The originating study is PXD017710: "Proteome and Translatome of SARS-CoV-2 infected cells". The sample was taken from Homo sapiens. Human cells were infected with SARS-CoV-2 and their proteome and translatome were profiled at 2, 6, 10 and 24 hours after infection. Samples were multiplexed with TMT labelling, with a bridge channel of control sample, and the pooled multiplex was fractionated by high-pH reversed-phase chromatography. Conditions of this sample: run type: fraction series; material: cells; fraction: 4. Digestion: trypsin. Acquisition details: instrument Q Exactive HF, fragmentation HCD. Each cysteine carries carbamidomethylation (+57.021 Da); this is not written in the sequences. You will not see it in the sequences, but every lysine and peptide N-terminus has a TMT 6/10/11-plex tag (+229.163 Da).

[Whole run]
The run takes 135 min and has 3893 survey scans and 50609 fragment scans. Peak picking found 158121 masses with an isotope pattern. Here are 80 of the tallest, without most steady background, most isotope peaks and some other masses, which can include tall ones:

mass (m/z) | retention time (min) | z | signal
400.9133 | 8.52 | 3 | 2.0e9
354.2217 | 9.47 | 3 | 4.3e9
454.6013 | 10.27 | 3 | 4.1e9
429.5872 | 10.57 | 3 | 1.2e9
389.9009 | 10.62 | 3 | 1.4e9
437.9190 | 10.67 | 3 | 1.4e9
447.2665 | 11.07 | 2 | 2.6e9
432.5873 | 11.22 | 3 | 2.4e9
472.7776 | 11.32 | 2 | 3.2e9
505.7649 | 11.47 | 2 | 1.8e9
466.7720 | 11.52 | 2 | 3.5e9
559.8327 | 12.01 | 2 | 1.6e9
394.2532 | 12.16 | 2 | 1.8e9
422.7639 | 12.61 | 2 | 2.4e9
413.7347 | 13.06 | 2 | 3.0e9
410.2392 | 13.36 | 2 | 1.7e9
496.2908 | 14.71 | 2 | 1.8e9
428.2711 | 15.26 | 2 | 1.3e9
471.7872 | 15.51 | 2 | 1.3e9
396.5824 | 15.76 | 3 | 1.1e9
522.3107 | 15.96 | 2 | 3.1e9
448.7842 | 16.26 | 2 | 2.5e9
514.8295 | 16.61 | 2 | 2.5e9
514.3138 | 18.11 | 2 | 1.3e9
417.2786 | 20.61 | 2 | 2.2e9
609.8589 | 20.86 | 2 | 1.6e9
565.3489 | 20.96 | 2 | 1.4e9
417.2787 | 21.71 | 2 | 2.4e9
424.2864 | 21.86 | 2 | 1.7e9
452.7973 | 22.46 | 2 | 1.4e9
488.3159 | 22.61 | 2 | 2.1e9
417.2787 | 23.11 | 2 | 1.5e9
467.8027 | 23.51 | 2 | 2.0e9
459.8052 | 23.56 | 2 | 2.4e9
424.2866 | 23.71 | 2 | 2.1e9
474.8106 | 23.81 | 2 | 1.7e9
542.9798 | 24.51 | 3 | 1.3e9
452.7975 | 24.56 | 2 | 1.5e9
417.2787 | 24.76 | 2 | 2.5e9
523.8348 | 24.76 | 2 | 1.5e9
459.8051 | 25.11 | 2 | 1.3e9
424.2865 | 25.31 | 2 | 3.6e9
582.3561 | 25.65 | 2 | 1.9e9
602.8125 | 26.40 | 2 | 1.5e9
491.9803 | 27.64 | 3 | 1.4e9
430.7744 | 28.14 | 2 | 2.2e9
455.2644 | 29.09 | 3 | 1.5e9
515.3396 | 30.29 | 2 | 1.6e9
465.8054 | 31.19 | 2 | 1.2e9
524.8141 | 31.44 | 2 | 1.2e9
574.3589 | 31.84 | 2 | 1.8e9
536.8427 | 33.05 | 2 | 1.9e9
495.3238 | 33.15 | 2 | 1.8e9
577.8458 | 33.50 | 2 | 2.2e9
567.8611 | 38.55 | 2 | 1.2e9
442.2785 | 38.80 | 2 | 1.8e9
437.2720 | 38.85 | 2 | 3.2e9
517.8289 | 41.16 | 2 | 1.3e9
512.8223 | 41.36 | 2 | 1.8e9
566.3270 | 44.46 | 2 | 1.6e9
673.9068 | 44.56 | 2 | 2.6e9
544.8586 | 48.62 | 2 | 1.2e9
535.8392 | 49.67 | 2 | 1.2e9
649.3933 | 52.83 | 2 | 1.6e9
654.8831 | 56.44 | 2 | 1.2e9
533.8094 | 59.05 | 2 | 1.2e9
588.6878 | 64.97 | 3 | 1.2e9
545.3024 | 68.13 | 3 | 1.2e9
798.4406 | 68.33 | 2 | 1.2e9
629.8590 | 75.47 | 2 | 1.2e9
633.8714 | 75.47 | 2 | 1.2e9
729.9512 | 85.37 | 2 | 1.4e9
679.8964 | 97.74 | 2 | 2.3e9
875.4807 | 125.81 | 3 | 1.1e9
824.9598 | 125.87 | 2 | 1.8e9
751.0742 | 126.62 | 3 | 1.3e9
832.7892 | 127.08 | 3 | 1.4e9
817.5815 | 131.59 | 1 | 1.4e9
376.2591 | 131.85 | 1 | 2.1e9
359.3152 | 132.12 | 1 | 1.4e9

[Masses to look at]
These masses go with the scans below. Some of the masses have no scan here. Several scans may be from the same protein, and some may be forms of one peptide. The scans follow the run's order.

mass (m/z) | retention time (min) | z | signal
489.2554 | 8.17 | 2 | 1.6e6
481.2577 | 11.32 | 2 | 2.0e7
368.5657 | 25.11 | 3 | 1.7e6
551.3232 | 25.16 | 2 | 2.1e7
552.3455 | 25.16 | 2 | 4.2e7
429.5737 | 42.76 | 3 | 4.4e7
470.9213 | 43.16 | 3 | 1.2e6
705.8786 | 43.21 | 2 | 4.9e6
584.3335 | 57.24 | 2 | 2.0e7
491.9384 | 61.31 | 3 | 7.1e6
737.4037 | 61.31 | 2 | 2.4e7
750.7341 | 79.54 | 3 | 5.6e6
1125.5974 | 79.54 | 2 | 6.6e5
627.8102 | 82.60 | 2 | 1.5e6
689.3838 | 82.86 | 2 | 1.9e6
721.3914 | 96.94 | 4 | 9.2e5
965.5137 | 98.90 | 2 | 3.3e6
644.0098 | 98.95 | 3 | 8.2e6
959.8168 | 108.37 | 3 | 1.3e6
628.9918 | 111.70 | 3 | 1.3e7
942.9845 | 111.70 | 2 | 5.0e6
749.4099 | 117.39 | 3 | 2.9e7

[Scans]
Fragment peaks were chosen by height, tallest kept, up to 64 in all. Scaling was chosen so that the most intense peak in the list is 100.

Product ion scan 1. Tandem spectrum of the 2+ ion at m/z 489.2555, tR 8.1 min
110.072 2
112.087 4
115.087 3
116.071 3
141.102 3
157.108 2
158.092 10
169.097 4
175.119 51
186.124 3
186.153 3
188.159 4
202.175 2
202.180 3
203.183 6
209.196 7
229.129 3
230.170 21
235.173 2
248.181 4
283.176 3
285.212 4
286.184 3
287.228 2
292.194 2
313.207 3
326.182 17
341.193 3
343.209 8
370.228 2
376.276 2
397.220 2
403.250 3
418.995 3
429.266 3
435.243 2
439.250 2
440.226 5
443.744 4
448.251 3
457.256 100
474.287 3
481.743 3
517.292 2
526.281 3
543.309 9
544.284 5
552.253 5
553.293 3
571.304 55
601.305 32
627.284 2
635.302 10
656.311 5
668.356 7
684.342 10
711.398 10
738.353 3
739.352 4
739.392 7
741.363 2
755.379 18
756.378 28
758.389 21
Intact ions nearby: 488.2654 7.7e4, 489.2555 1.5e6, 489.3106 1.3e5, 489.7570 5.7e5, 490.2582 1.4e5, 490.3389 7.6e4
What each peak is: y4 at 457.256, b4-CH4SO at 571.304, y1 at 175.119, y6 at 601.305, cleaved tag at 230.170, y3-NH3 at 326.182, y1-NH3 at 158.092, b4 at 635.302, y3 at 343.209, b6-CH4SO at 739.392, b5-CH4SO at 668.356, y4-NH3 at 440.226, y5 at 544.284, int(PA) at 169.097, Imm-R-NH3 at 112.087, int(PA-CO) at 141.102, y4(2+) at 229.129, b2-CH4SO at 370.228, y1-H2O at 157.108
Top candidate: M(ox)GSNPAR
Match confidence: 0.99
Protein: Elongation factor G, mitochondrial (GFM1, Q96RP9)

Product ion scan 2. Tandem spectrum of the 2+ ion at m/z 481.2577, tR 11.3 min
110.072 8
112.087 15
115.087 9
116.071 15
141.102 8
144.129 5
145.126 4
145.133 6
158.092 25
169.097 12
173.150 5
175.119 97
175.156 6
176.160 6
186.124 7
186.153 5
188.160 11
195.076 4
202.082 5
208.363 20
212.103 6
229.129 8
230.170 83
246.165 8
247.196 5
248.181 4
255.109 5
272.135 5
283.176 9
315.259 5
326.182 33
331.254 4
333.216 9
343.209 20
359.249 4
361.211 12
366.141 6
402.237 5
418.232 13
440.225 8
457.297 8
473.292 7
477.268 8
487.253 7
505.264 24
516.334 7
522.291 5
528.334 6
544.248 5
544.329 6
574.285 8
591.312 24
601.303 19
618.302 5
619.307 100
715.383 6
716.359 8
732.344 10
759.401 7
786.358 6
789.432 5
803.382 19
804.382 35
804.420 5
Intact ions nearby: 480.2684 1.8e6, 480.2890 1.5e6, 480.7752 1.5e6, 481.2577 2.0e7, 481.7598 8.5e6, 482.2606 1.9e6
Against scan 1, the neutral mass is about 16.00 Da lighter. The peaks in common include scan 1's y1, y3, y4(2+) and y6. Moved by the same mass: that scan's b4 to 619.307.
What each peak is: b4 at 619.307, y1 at 175.119, cleaved tag at 230.170, y3-NH3 at 326.182, y1-NH3 at 158.092, b3 at 505.264, a4 at 591.312, y3 at 343.209, y6 at 601.303, Imm-R-NH3 at 112.087, b2 at 418.232, b1 at 361.211, int(PA) at 169.097, a1 at 333.216, int(PA-CO) at 141.102, a3 at 477.268, y4-NH3 at 440.225, b5 at 716.359, y4(2+) at 229.129, b3-H2O at 487.253, int(NP) at 212.103, int(SN) at 202.082
Top candidate: MGSNPAR
Match confidence: 0.99
Protein: Elongation factor G, mitochondrial (GFM1, Q96RP9)

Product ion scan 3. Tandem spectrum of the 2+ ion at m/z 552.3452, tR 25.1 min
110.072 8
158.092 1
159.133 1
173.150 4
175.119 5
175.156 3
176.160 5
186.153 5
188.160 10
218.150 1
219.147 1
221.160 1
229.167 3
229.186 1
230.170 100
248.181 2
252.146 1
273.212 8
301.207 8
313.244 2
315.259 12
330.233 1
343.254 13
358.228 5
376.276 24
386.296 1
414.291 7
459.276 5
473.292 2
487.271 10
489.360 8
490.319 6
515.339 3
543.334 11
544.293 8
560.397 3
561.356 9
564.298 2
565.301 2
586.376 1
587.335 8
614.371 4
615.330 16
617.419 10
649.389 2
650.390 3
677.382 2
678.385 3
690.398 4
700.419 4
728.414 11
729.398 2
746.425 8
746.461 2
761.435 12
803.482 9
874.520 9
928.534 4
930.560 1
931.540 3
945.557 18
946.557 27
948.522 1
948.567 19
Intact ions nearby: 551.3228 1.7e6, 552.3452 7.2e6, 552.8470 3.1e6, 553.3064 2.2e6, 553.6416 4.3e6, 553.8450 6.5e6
What each peak is: cleaved tag at 230.170, y1 at 376.276, b5 at 615.330, precursor-H2O(2+) at 543.334, b6 at 728.414, b3 at 487.271, y4 at 617.419, y6 at 803.482, a1 at 273.212, b4 at 544.293, a5 at 587.335, b1 at 301.207, y2 at 489.360, b2 at 358.228, a3 at 459.276, a6 at 700.419, y3 at 560.397, y5 at 746.461, a2 at 330.233
Top candidate: AGEGALK
Match confidence: 0.99
Protein: Elongation factor G, mitochondrial (GFM1, Q96RP9) (or a close relative)

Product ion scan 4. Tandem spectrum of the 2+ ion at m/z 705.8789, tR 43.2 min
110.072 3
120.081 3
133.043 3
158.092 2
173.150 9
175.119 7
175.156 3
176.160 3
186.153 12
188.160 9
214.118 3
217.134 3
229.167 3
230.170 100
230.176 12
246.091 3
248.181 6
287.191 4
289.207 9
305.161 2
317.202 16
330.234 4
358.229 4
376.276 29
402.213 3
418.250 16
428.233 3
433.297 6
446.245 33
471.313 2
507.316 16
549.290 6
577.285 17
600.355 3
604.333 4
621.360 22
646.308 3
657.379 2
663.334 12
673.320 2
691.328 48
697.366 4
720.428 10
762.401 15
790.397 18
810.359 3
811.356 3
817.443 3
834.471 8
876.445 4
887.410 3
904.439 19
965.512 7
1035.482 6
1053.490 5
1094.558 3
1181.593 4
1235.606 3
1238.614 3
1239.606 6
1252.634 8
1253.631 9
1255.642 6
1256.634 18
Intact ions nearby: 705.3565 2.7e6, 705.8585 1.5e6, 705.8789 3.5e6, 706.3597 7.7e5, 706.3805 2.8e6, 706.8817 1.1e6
What each peak is: cleaved tag at 230.170, b4 at 691.328, b2 at 446.245, y1 at 376.276, y3 at 621.360, b6 at 904.439, b5 at 790.397, b3 at 577.285, a2 at 418.250, b1 at 317.202, y2 at 507.316, a5 at 762.401, a4 at 663.334, y4 at 720.428, a1 at 289.207, y5 at 834.471, y6 at 965.512, a3 at 549.290, b7 at 1035.482, a6 at 876.445, precursor-NH3(2+) at 697.366, y3-NH3 at 604.333, b6-NH3 at 887.410, b2-H2O at 428.233, int(NV) at 214.118, int(MN) at 246.091, y5-NH3 at 817.443, y7 at 1094.558, b4-H2O at 673.320
Top candidate: SEMNVNMK
Match confidence: 0.99
Protein: Hepatocyte growth factor receptor (MET, P08581)
Probably mixed in: GALEGSSCPFR/2 at m/z 705.36, with y1 at 175.119, b2 at 358.229, b3 at 471.313, b4 at 600.355, b5 at 657.379, y7 at 810.359

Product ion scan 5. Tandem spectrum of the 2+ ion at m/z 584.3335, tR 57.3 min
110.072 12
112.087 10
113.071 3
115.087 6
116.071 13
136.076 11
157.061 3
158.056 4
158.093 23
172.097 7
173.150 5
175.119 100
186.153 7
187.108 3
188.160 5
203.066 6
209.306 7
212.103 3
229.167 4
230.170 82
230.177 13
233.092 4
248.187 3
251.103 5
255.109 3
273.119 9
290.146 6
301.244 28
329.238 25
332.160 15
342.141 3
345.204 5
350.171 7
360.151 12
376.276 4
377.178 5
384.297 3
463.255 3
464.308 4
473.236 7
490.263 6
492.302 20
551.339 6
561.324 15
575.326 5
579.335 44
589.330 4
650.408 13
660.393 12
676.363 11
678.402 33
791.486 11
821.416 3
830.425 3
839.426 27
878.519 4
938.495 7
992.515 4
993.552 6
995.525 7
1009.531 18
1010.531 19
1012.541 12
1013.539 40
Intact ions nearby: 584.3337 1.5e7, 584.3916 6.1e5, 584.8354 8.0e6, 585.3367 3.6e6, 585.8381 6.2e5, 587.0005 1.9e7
What each peak is: y1 at 175.119, cleaved tag at 230.170, b3 at 579.335, b4 at 678.402, a1 at 301.244, y7 at 839.426, b1 at 329.238, y1-NH3 at 158.093, b2 at 492.302, b3-H2O at 561.324, int(YSV-H2O) at 332.160, a4 at 650.408, y3-NH3 at 360.151, b4-H2O at 660.393, y6 at 676.363, Imm-Y at 136.076, b5 at 791.486, Imm-R-NH3 at 112.087, y2-NH3 at 273.119, y4-NH3 at 473.236, int(YSV) at 350.171, y4 at 490.263, int(SD) at 203.066, a3 at 551.339, y2 at 290.146, b7 at 993.552, int(YS) at 251.103, y3 at 377.178, precursor-H2O(2+) at 575.326, y5 at 589.330, a2 at 464.308, b6 at 878.519, int(YS-H2O) at 233.092, y7-H2O at 821.416, int(SV) at 187.108, int(YSVL) at 463.255
Top candidate: VYSVLSDR
Match confidence: 0.99
Protein: DnaJ homolog subfamily C member 9 (DNAJC9, Q8WXX5)

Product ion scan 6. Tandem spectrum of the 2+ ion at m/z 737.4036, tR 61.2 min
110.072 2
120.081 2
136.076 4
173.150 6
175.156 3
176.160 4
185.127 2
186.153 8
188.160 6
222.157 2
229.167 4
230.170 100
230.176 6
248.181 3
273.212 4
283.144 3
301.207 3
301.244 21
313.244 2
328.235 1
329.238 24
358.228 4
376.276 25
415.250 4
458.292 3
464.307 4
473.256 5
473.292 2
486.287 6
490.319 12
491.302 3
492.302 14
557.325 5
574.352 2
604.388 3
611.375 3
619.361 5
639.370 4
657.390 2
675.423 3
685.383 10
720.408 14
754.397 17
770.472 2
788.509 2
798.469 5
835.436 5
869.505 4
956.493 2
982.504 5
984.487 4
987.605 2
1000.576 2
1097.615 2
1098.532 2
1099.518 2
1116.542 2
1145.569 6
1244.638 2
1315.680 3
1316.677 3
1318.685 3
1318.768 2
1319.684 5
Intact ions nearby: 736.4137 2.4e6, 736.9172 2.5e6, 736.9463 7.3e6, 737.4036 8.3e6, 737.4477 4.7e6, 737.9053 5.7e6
What each peak is: cleaved tag at 230.170, y1 at 376.276, b1 at 329.238, a1 at 301.244, b4 at 754.397, b2 at 492.302, y4 at 720.408, y2 at 490.319, y7 at 1145.569, y6 at 982.504, y5 at 835.436, y3 at 619.361, Imm-Y at 136.076, b3 at 639.370, a2 at 464.307, b6 at 984.487, a3 at 611.375, y2-NH3 at 473.292, a6 at 956.493, Imm-F at 120.081, b7 at 1098.532
Top candidate: VYFDTENK
Match confidence: 0.99
Protein: Elongation factor G, mitochondrial (GFM1, Q96RP9)

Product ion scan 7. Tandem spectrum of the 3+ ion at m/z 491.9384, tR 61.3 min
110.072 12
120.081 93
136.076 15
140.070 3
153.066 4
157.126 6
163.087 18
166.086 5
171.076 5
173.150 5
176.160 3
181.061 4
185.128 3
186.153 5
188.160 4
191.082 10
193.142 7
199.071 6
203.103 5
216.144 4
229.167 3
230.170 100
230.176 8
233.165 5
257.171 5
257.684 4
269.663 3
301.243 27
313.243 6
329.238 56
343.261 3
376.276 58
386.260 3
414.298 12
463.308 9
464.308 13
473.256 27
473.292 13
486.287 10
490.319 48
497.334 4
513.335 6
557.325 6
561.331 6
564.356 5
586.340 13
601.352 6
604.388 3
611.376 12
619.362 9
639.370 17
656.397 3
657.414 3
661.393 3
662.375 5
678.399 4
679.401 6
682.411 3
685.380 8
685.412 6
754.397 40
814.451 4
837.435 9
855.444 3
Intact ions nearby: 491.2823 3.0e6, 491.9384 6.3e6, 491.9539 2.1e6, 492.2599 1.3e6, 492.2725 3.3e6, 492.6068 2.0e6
Same neutral mass as scan 6, in a different charge state and at about the same time. Shared peaks include that scan's b1, b3, b4, y1, y2 and y3.
What each peak is: cleaved tag at 230.170, Imm-F at 120.081, y1 at 376.276, b1 at 329.238, y2 at 490.319, b4 at 754.397, a1 at 301.243, b3 at 639.370, Imm-Y at 136.076, a2 at 464.308, y2-NH3 at 473.292, a3 at 611.376, y3 at 619.362, b5-H2O at 837.435, y3-H2O at 601.352, b5 at 855.444
Top candidate: VYFDTENK
Match confidence: 0.99
Protein: Elongation factor G, mitochondrial (GFM1, Q96RP9)

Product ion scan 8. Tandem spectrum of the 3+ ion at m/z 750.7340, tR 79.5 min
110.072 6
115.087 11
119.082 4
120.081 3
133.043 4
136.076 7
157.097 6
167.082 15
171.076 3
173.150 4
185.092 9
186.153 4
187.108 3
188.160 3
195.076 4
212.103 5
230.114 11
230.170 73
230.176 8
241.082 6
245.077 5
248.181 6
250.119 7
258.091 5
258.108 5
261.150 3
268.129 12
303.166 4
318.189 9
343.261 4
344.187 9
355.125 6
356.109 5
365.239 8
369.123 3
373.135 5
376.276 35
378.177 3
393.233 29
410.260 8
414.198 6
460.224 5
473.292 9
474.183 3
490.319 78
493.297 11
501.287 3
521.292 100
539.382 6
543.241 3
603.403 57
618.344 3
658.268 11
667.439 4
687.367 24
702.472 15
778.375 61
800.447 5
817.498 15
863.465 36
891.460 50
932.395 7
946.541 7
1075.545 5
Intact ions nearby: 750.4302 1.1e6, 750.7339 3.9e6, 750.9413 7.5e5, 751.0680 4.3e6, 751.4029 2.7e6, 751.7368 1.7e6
What each peak is: b2 at 521.292, y2 at 490.319, cleaved tag at 230.170, b4 at 778.375, y3 at 603.403, b5 at 891.460, a5 at 863.465, y1 at 376.276, b1 at 393.233, y5 at 817.498, y4 at 702.472, int(PS-H2O) at 167.082, a2 at 493.297, int(PSTQED) at 658.268, int(TQ) at 230.114, y2-NH3 at 473.292, int(PS) at 185.092, a1 at 365.239, y6 at 946.541, Imm-Y at 136.076, int(PSTQ) at 414.198, int(QED-H2O) at 355.125, int(PS-CO) at 157.097, int(PC) at 258.091, int(QED) at 373.135, int(TQ-H2O) at 212.103, int(QE) at 258.108, int(ED) at 245.077, b7 at 1075.545, Imm-C(cam) at 133.043, int(TQED) at 474.183, b3 at 618.344, int(PSTQE) at 543.241
Top candidate: YQPCLPSTQEDVINK
Match confidence: 0.99
Protein: Elongation factor G, mitochondrial (GFM1, Q96RP9)

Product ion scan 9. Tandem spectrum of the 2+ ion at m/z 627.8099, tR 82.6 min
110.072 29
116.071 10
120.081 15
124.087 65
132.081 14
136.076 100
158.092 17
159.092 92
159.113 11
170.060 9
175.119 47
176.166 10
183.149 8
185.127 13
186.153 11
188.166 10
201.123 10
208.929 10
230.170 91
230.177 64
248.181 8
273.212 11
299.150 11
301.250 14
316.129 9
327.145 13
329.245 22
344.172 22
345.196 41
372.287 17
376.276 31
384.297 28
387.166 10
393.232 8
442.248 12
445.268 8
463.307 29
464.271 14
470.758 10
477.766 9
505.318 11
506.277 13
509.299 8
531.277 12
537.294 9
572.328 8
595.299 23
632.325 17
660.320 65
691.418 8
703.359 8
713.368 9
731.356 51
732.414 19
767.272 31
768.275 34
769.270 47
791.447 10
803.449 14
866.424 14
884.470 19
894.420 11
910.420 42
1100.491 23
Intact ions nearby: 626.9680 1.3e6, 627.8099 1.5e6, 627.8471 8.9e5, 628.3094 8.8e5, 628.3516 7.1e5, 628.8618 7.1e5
What each peak is: Imm-Y at 136.076, Imm-W at 159.092, cleaved tag at 230.170, b3 at 660.320, b4 at 731.356, y1 at 175.119, y6 at 910.420, b1 at 345.196, y4 at 595.299, y2-NH3 at 344.172, a3 at 632.325, y1-NH3 at 158.092, a5 at 866.424, b2 at 531.277, b5 at 894.420, int(WEA) at 387.166, a4 at 703.359
Top candidate: DWEAYWR
Match confidence: 0.99
Protein: DnaJ homolog subfamily C member 9 (DNAJC9, Q8WXX5)

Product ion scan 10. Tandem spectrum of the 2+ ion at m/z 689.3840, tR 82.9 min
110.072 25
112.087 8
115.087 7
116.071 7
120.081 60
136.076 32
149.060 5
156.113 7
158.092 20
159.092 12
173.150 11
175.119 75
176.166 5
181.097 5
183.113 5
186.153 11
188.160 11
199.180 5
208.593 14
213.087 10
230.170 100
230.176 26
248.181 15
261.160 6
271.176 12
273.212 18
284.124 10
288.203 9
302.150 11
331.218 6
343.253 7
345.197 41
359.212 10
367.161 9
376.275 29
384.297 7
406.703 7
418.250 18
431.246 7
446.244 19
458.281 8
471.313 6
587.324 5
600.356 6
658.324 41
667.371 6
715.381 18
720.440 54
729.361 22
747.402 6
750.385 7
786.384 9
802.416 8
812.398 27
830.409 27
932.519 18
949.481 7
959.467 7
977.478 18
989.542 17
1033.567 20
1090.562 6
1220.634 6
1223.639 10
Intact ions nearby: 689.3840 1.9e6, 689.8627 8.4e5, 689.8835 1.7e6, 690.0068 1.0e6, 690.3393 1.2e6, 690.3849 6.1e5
What each peak is: cleaved tag at 230.170, y1 at 175.119, Imm-F at 120.081, y6 at 720.440, b4 at 658.324, b1 at 345.197, b6-H2O at 812.398, b6 at 830.409, b5 at 729.361, y9 at 1033.567, y1-NH3 at 158.092, b2 at 446.244, y8 at 932.519, b7 at 977.478, a2 at 418.250, y2-NH3 at 271.176, int(PDA) at 284.124, int(PD) at 213.087, y2 at 288.203, a6 at 802.416, Imm-R-NH3 at 112.087, a7 at 949.481, b7-H2O at 959.467, int(FL) at 261.160, b8 at 1090.562
Top candidate: DTPDATFLLR
Match confidence: 0.99
Protein: Metal transporter CNNM3 (CNNM3, Q8NE01)

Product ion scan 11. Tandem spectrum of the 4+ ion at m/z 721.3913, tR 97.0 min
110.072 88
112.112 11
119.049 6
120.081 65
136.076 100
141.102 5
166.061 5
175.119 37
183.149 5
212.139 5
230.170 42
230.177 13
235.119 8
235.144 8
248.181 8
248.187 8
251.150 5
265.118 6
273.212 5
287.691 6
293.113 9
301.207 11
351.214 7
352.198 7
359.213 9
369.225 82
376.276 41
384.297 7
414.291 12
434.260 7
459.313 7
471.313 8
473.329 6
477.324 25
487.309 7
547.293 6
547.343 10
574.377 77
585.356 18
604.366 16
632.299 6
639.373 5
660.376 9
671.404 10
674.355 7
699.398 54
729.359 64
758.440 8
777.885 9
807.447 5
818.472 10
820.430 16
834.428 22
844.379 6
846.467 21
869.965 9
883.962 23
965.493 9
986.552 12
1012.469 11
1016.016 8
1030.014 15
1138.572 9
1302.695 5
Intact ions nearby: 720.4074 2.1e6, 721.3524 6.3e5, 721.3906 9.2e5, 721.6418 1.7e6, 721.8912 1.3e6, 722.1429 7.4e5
What each peak is: Imm-Y at 136.076, Imm-H at 110.072, y3 at 574.377, Imm-F at 120.081, b10(2+) at 729.359, cleaved tag at 230.170, y1 at 376.276, y2 at 477.324, b13(2+) at 883.962, b12(2+) at 834.428, b15(2+) at 1030.014, int(YE) at 293.113, b14(2+) at 965.493, b1 at 359.213, b4 at 660.376, b11(2+) at 777.885, int(HP) at 235.119, y2-H2O at 459.313, int(YE-CO) at 265.118, b3 at 547.293, y3(2+) at 287.691, int(IH) at 251.150, b5 at 807.447
Top candidate: ETSIFSYREDPIVYEIHPTK
Match confidence: 0.99
Protein: Hepatocyte growth factor receptor (MET, P08581)

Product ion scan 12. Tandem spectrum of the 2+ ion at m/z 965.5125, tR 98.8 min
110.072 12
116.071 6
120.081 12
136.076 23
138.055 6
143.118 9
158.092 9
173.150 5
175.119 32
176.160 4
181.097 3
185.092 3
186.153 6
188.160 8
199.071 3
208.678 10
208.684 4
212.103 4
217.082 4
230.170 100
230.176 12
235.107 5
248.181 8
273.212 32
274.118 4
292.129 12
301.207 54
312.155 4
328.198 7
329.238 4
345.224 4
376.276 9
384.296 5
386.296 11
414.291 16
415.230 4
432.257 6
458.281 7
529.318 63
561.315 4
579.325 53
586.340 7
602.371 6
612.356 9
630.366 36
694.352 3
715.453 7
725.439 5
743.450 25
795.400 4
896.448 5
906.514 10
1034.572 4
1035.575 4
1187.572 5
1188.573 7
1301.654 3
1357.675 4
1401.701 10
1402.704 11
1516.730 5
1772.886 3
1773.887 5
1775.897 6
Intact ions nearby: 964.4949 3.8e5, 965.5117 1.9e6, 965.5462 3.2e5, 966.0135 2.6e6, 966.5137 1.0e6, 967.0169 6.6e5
What each peak is: cleaved tag at 230.170, b3 at 529.318, b1 at 301.207, y5 at 579.325, b4 at 630.366, a1 at 273.212, y1 at 175.119, b5 at 743.450, Imm-Y at 136.076, b2 at 414.291, int(YQ) at 292.129, Imm-F at 120.081, y12 isotope at 1402.704, a2 at 386.296, b6 at 906.514, y12 at 1401.701, y1-NH3 at 158.092, b4-H2O at 612.356, y10 isotope at 1188.573, a5 at 715.453, y3-NH3 at 328.198, a4 at 602.371, y4 at 432.257, y10 at 1187.572, int(FS) at 235.107, y13 at 1516.730, b5-H2O at 725.439, y8 at 896.448, b7 isotope at 1035.575, y7 at 795.400, y3 at 345.224, y4-NH3 at 415.230, y5-H2O at 561.315, b7 at 1034.572, int(DT) at 217.082, int(DT-H2O) at 199.071, y6 at 694.352
Top candidate: AIDTIYQTTDFSGIR
Match confidence: 0.99
Protein: Disintegrin and metalloproteinase domain-containing protein 10 (ADAM10, O14672)

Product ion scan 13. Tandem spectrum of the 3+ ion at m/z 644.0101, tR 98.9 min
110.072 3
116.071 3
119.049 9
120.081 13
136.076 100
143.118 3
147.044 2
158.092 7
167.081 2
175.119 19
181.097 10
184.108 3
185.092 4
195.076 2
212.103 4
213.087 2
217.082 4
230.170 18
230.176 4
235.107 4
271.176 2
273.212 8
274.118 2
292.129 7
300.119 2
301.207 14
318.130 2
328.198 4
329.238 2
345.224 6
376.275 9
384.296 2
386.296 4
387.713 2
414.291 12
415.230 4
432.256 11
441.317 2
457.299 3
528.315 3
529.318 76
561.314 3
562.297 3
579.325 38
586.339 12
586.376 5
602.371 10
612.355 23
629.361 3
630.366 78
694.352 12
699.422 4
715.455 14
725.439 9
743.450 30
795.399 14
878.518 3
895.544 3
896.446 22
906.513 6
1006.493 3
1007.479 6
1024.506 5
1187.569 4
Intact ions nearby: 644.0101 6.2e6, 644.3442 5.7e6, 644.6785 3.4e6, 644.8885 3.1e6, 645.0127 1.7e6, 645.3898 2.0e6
The same neutral mass as scan 12, in a different charge state and at about the same time. Shared peaks include that scan's y1, y3, y4, y5, y6, y7, y8 and y10.
What each peak is: Imm-Y at 136.076, b4 at 630.366, b3 at 529.318, y5 at 579.325, b5 at 743.450, b4-H2O at 612.355, y8 at 896.446, y1 at 175.119, cleaved tag at 230.170, y7 at 795.399, b1 at 301.207, a5 at 715.455, Imm-F at 120.081, b2 at 414.291, y6 at 694.352, y4 at 432.256, a4 at 602.371, b5-H2O at 725.439, a1 at 273.212, int(YQ) at 292.129, y1-NH3 at 158.092, y3 at 345.224, b6 at 906.513, y9-NH3 at 1007.479, y9 at 1024.506, a2 at 386.296, int(FS) at 235.107, y3-NH3 at 328.198, y4-NH3 at 415.230, int(DT) at 217.082, y10 at 1187.569, y9-H2O at 1006.493, y5-NH3 at 562.297, a6 at 878.518, y5-H2O at 561.314, int(TTD) at 318.130, y2-NH3 at 271.176, int(TTD-H2O) at 300.119
Top candidate: AIDTIYQTTDFSGIR
Match confidence: 0.99
Protein: Disintegrin and metalloproteinase domain-containing protein 10 (ADAM10, O14672)

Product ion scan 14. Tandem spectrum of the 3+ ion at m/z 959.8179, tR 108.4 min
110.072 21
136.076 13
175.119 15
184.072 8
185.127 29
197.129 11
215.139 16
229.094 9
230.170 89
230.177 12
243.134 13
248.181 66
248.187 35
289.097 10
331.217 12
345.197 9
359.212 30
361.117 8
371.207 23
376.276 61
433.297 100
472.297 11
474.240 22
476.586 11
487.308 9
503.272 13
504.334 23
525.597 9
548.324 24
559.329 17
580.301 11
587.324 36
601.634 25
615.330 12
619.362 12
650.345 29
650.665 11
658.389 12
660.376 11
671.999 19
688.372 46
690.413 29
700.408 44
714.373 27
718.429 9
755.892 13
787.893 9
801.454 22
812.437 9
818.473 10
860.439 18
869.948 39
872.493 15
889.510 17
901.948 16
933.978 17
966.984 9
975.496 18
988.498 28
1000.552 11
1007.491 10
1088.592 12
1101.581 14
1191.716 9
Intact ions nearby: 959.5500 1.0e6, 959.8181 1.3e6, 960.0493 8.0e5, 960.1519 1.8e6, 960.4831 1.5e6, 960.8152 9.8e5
What each peak is: cleaved tag at 230.170, y1 at 376.276, b4 at 700.408, b3 at 587.324, y3 at 690.413, b6 at 988.498, y2 at 504.334, b2 at 474.240, b5 at 860.439, a3 at 559.329, y5 at 889.510, b7 at 1101.581, y4 at 818.473, y2-NH3 at 487.308, b1 at 345.197
Top candidate: DELLCQLTQSNEEQAAQWQK
Match confidence: 0.99
Protein: Sperm-associated antigen 5 (SPAG5, Q96R06)

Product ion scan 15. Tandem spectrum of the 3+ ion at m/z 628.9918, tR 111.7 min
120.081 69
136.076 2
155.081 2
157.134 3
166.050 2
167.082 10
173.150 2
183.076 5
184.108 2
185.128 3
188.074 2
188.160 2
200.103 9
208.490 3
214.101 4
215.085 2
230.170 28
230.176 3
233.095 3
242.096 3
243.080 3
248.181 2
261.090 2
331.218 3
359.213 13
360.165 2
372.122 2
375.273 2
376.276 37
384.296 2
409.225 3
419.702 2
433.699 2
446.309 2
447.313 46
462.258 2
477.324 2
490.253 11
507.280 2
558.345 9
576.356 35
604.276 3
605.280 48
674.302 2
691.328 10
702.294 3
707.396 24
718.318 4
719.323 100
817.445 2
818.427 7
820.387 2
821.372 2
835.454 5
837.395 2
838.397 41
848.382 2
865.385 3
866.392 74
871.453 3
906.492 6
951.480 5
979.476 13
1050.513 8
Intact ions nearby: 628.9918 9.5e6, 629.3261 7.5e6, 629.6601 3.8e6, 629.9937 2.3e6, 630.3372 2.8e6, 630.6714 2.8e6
What each peak is: b4 at 719.323, b5 at 866.392, Imm-F at 120.081, b3 at 605.280, y2 at 447.313, a5 at 838.397, y1 at 376.276, y3 at 576.356, cleaved tag at 230.170, y4 at 707.396, b6 at 979.476, b1 at 359.213, b2 at 490.253, a4 at 691.328, int(AQ) at 200.103, y3-H2O at 558.345, b7 at 1050.513, y5-NH3 at 818.427, y6 at 906.492, y5 at 835.454, a6 at 951.480, int(ME-CO) at 233.095, a1 at 331.218, int(LA-CO) at 157.134, int(LA) at 185.128, int(ME-H2O) at 243.080, y5-H2O(2+) at 409.225, b4-NH3 at 702.294, y5-H2O at 817.445, int(ME) at 261.090, a2 at 462.258, b5-H2O at 848.382
Top candidate: EMDNFLAQMEAK
Match confidence: 0.99
Protein: DnaJ homolog subfamily C member 9 (DNAJC9, Q8WXX5)

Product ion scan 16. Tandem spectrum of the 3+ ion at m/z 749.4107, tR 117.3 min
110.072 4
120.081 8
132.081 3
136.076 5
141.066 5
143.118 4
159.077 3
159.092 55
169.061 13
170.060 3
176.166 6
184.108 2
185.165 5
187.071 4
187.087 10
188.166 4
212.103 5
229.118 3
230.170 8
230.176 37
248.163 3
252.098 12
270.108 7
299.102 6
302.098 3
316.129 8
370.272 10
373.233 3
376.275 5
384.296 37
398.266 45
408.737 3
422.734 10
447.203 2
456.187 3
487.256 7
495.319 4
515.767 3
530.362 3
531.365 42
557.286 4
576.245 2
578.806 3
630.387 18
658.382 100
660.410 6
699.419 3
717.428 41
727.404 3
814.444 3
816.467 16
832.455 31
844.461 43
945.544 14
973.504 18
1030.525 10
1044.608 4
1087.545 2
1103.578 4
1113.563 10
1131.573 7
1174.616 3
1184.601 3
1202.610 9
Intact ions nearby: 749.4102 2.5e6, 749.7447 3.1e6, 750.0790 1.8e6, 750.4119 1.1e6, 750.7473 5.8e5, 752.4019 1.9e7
What each peak is: no ion series assigned
Top candidate: no peptide assigned

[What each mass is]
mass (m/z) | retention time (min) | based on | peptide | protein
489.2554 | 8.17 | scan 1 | M(ox)GSNPAR | GFM1
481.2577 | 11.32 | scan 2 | MGSNPAR | GFM1
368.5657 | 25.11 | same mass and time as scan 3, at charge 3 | AGEGALK | GFM1 (or a close relative)
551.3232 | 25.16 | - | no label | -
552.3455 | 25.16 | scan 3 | AGEGALK | GFM1 (or a close relative)
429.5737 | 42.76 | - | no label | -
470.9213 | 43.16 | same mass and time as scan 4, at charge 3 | SEMNVNMK | MET
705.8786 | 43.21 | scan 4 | SEMNVNMK | MET
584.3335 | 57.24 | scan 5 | VYSVLSDR | DNAJC9
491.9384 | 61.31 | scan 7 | VYFDTENK | GFM1
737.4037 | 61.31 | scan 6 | VYFDTENK | GFM1
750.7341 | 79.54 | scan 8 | YQPCLPSTQEDVINK | GFM1
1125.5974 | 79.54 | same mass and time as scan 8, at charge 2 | YQPCLPSTQEDVINK | GFM1
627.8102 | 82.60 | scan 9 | DWEAYWR | DNAJC9
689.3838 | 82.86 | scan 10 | DTPDATFLLR | CNNM3
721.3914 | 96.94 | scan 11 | ETSIFSYREDPIVYEIHPTK | MET
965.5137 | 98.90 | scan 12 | AIDTIYQTTDFSGIR | ADAM10
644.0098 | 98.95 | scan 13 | AIDTIYQTTDFSGIR | ADAM10
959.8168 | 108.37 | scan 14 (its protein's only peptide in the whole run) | DELLCQLTQSNEEQAAQWQK | SPAG5 (rests on one peptide)
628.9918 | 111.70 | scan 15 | EMDNFLAQMEAK | DNAJC9
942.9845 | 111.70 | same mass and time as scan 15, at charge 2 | EMDNFLAQMEAK | DNAJC9
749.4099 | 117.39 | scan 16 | no label | -

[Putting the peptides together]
- Scans 1, 2, 3, 6, 7 and 8: 4 peptides of Elongation factor G, mitochondrial (GFM1, Q96RP9). These scans cover residues 179-185, 482-489, 629-635 and 720-734 of its 751 residues. 1 of the peptides could also come from a close relative.
- Scans 4 and 11: 2 peptides of Hepatocyte growth factor receptor (MET, P08581). These scans cover residues 33-40 and 732-751 of its 1390 residues.
- Scans 5, 9 and 15: 3 peptides of DnaJ homolog subfamily C member 9 (DNAJC9, Q8WXX5). These scans cover residues 65-72, 96-102 and 230-241 of its 260 residues.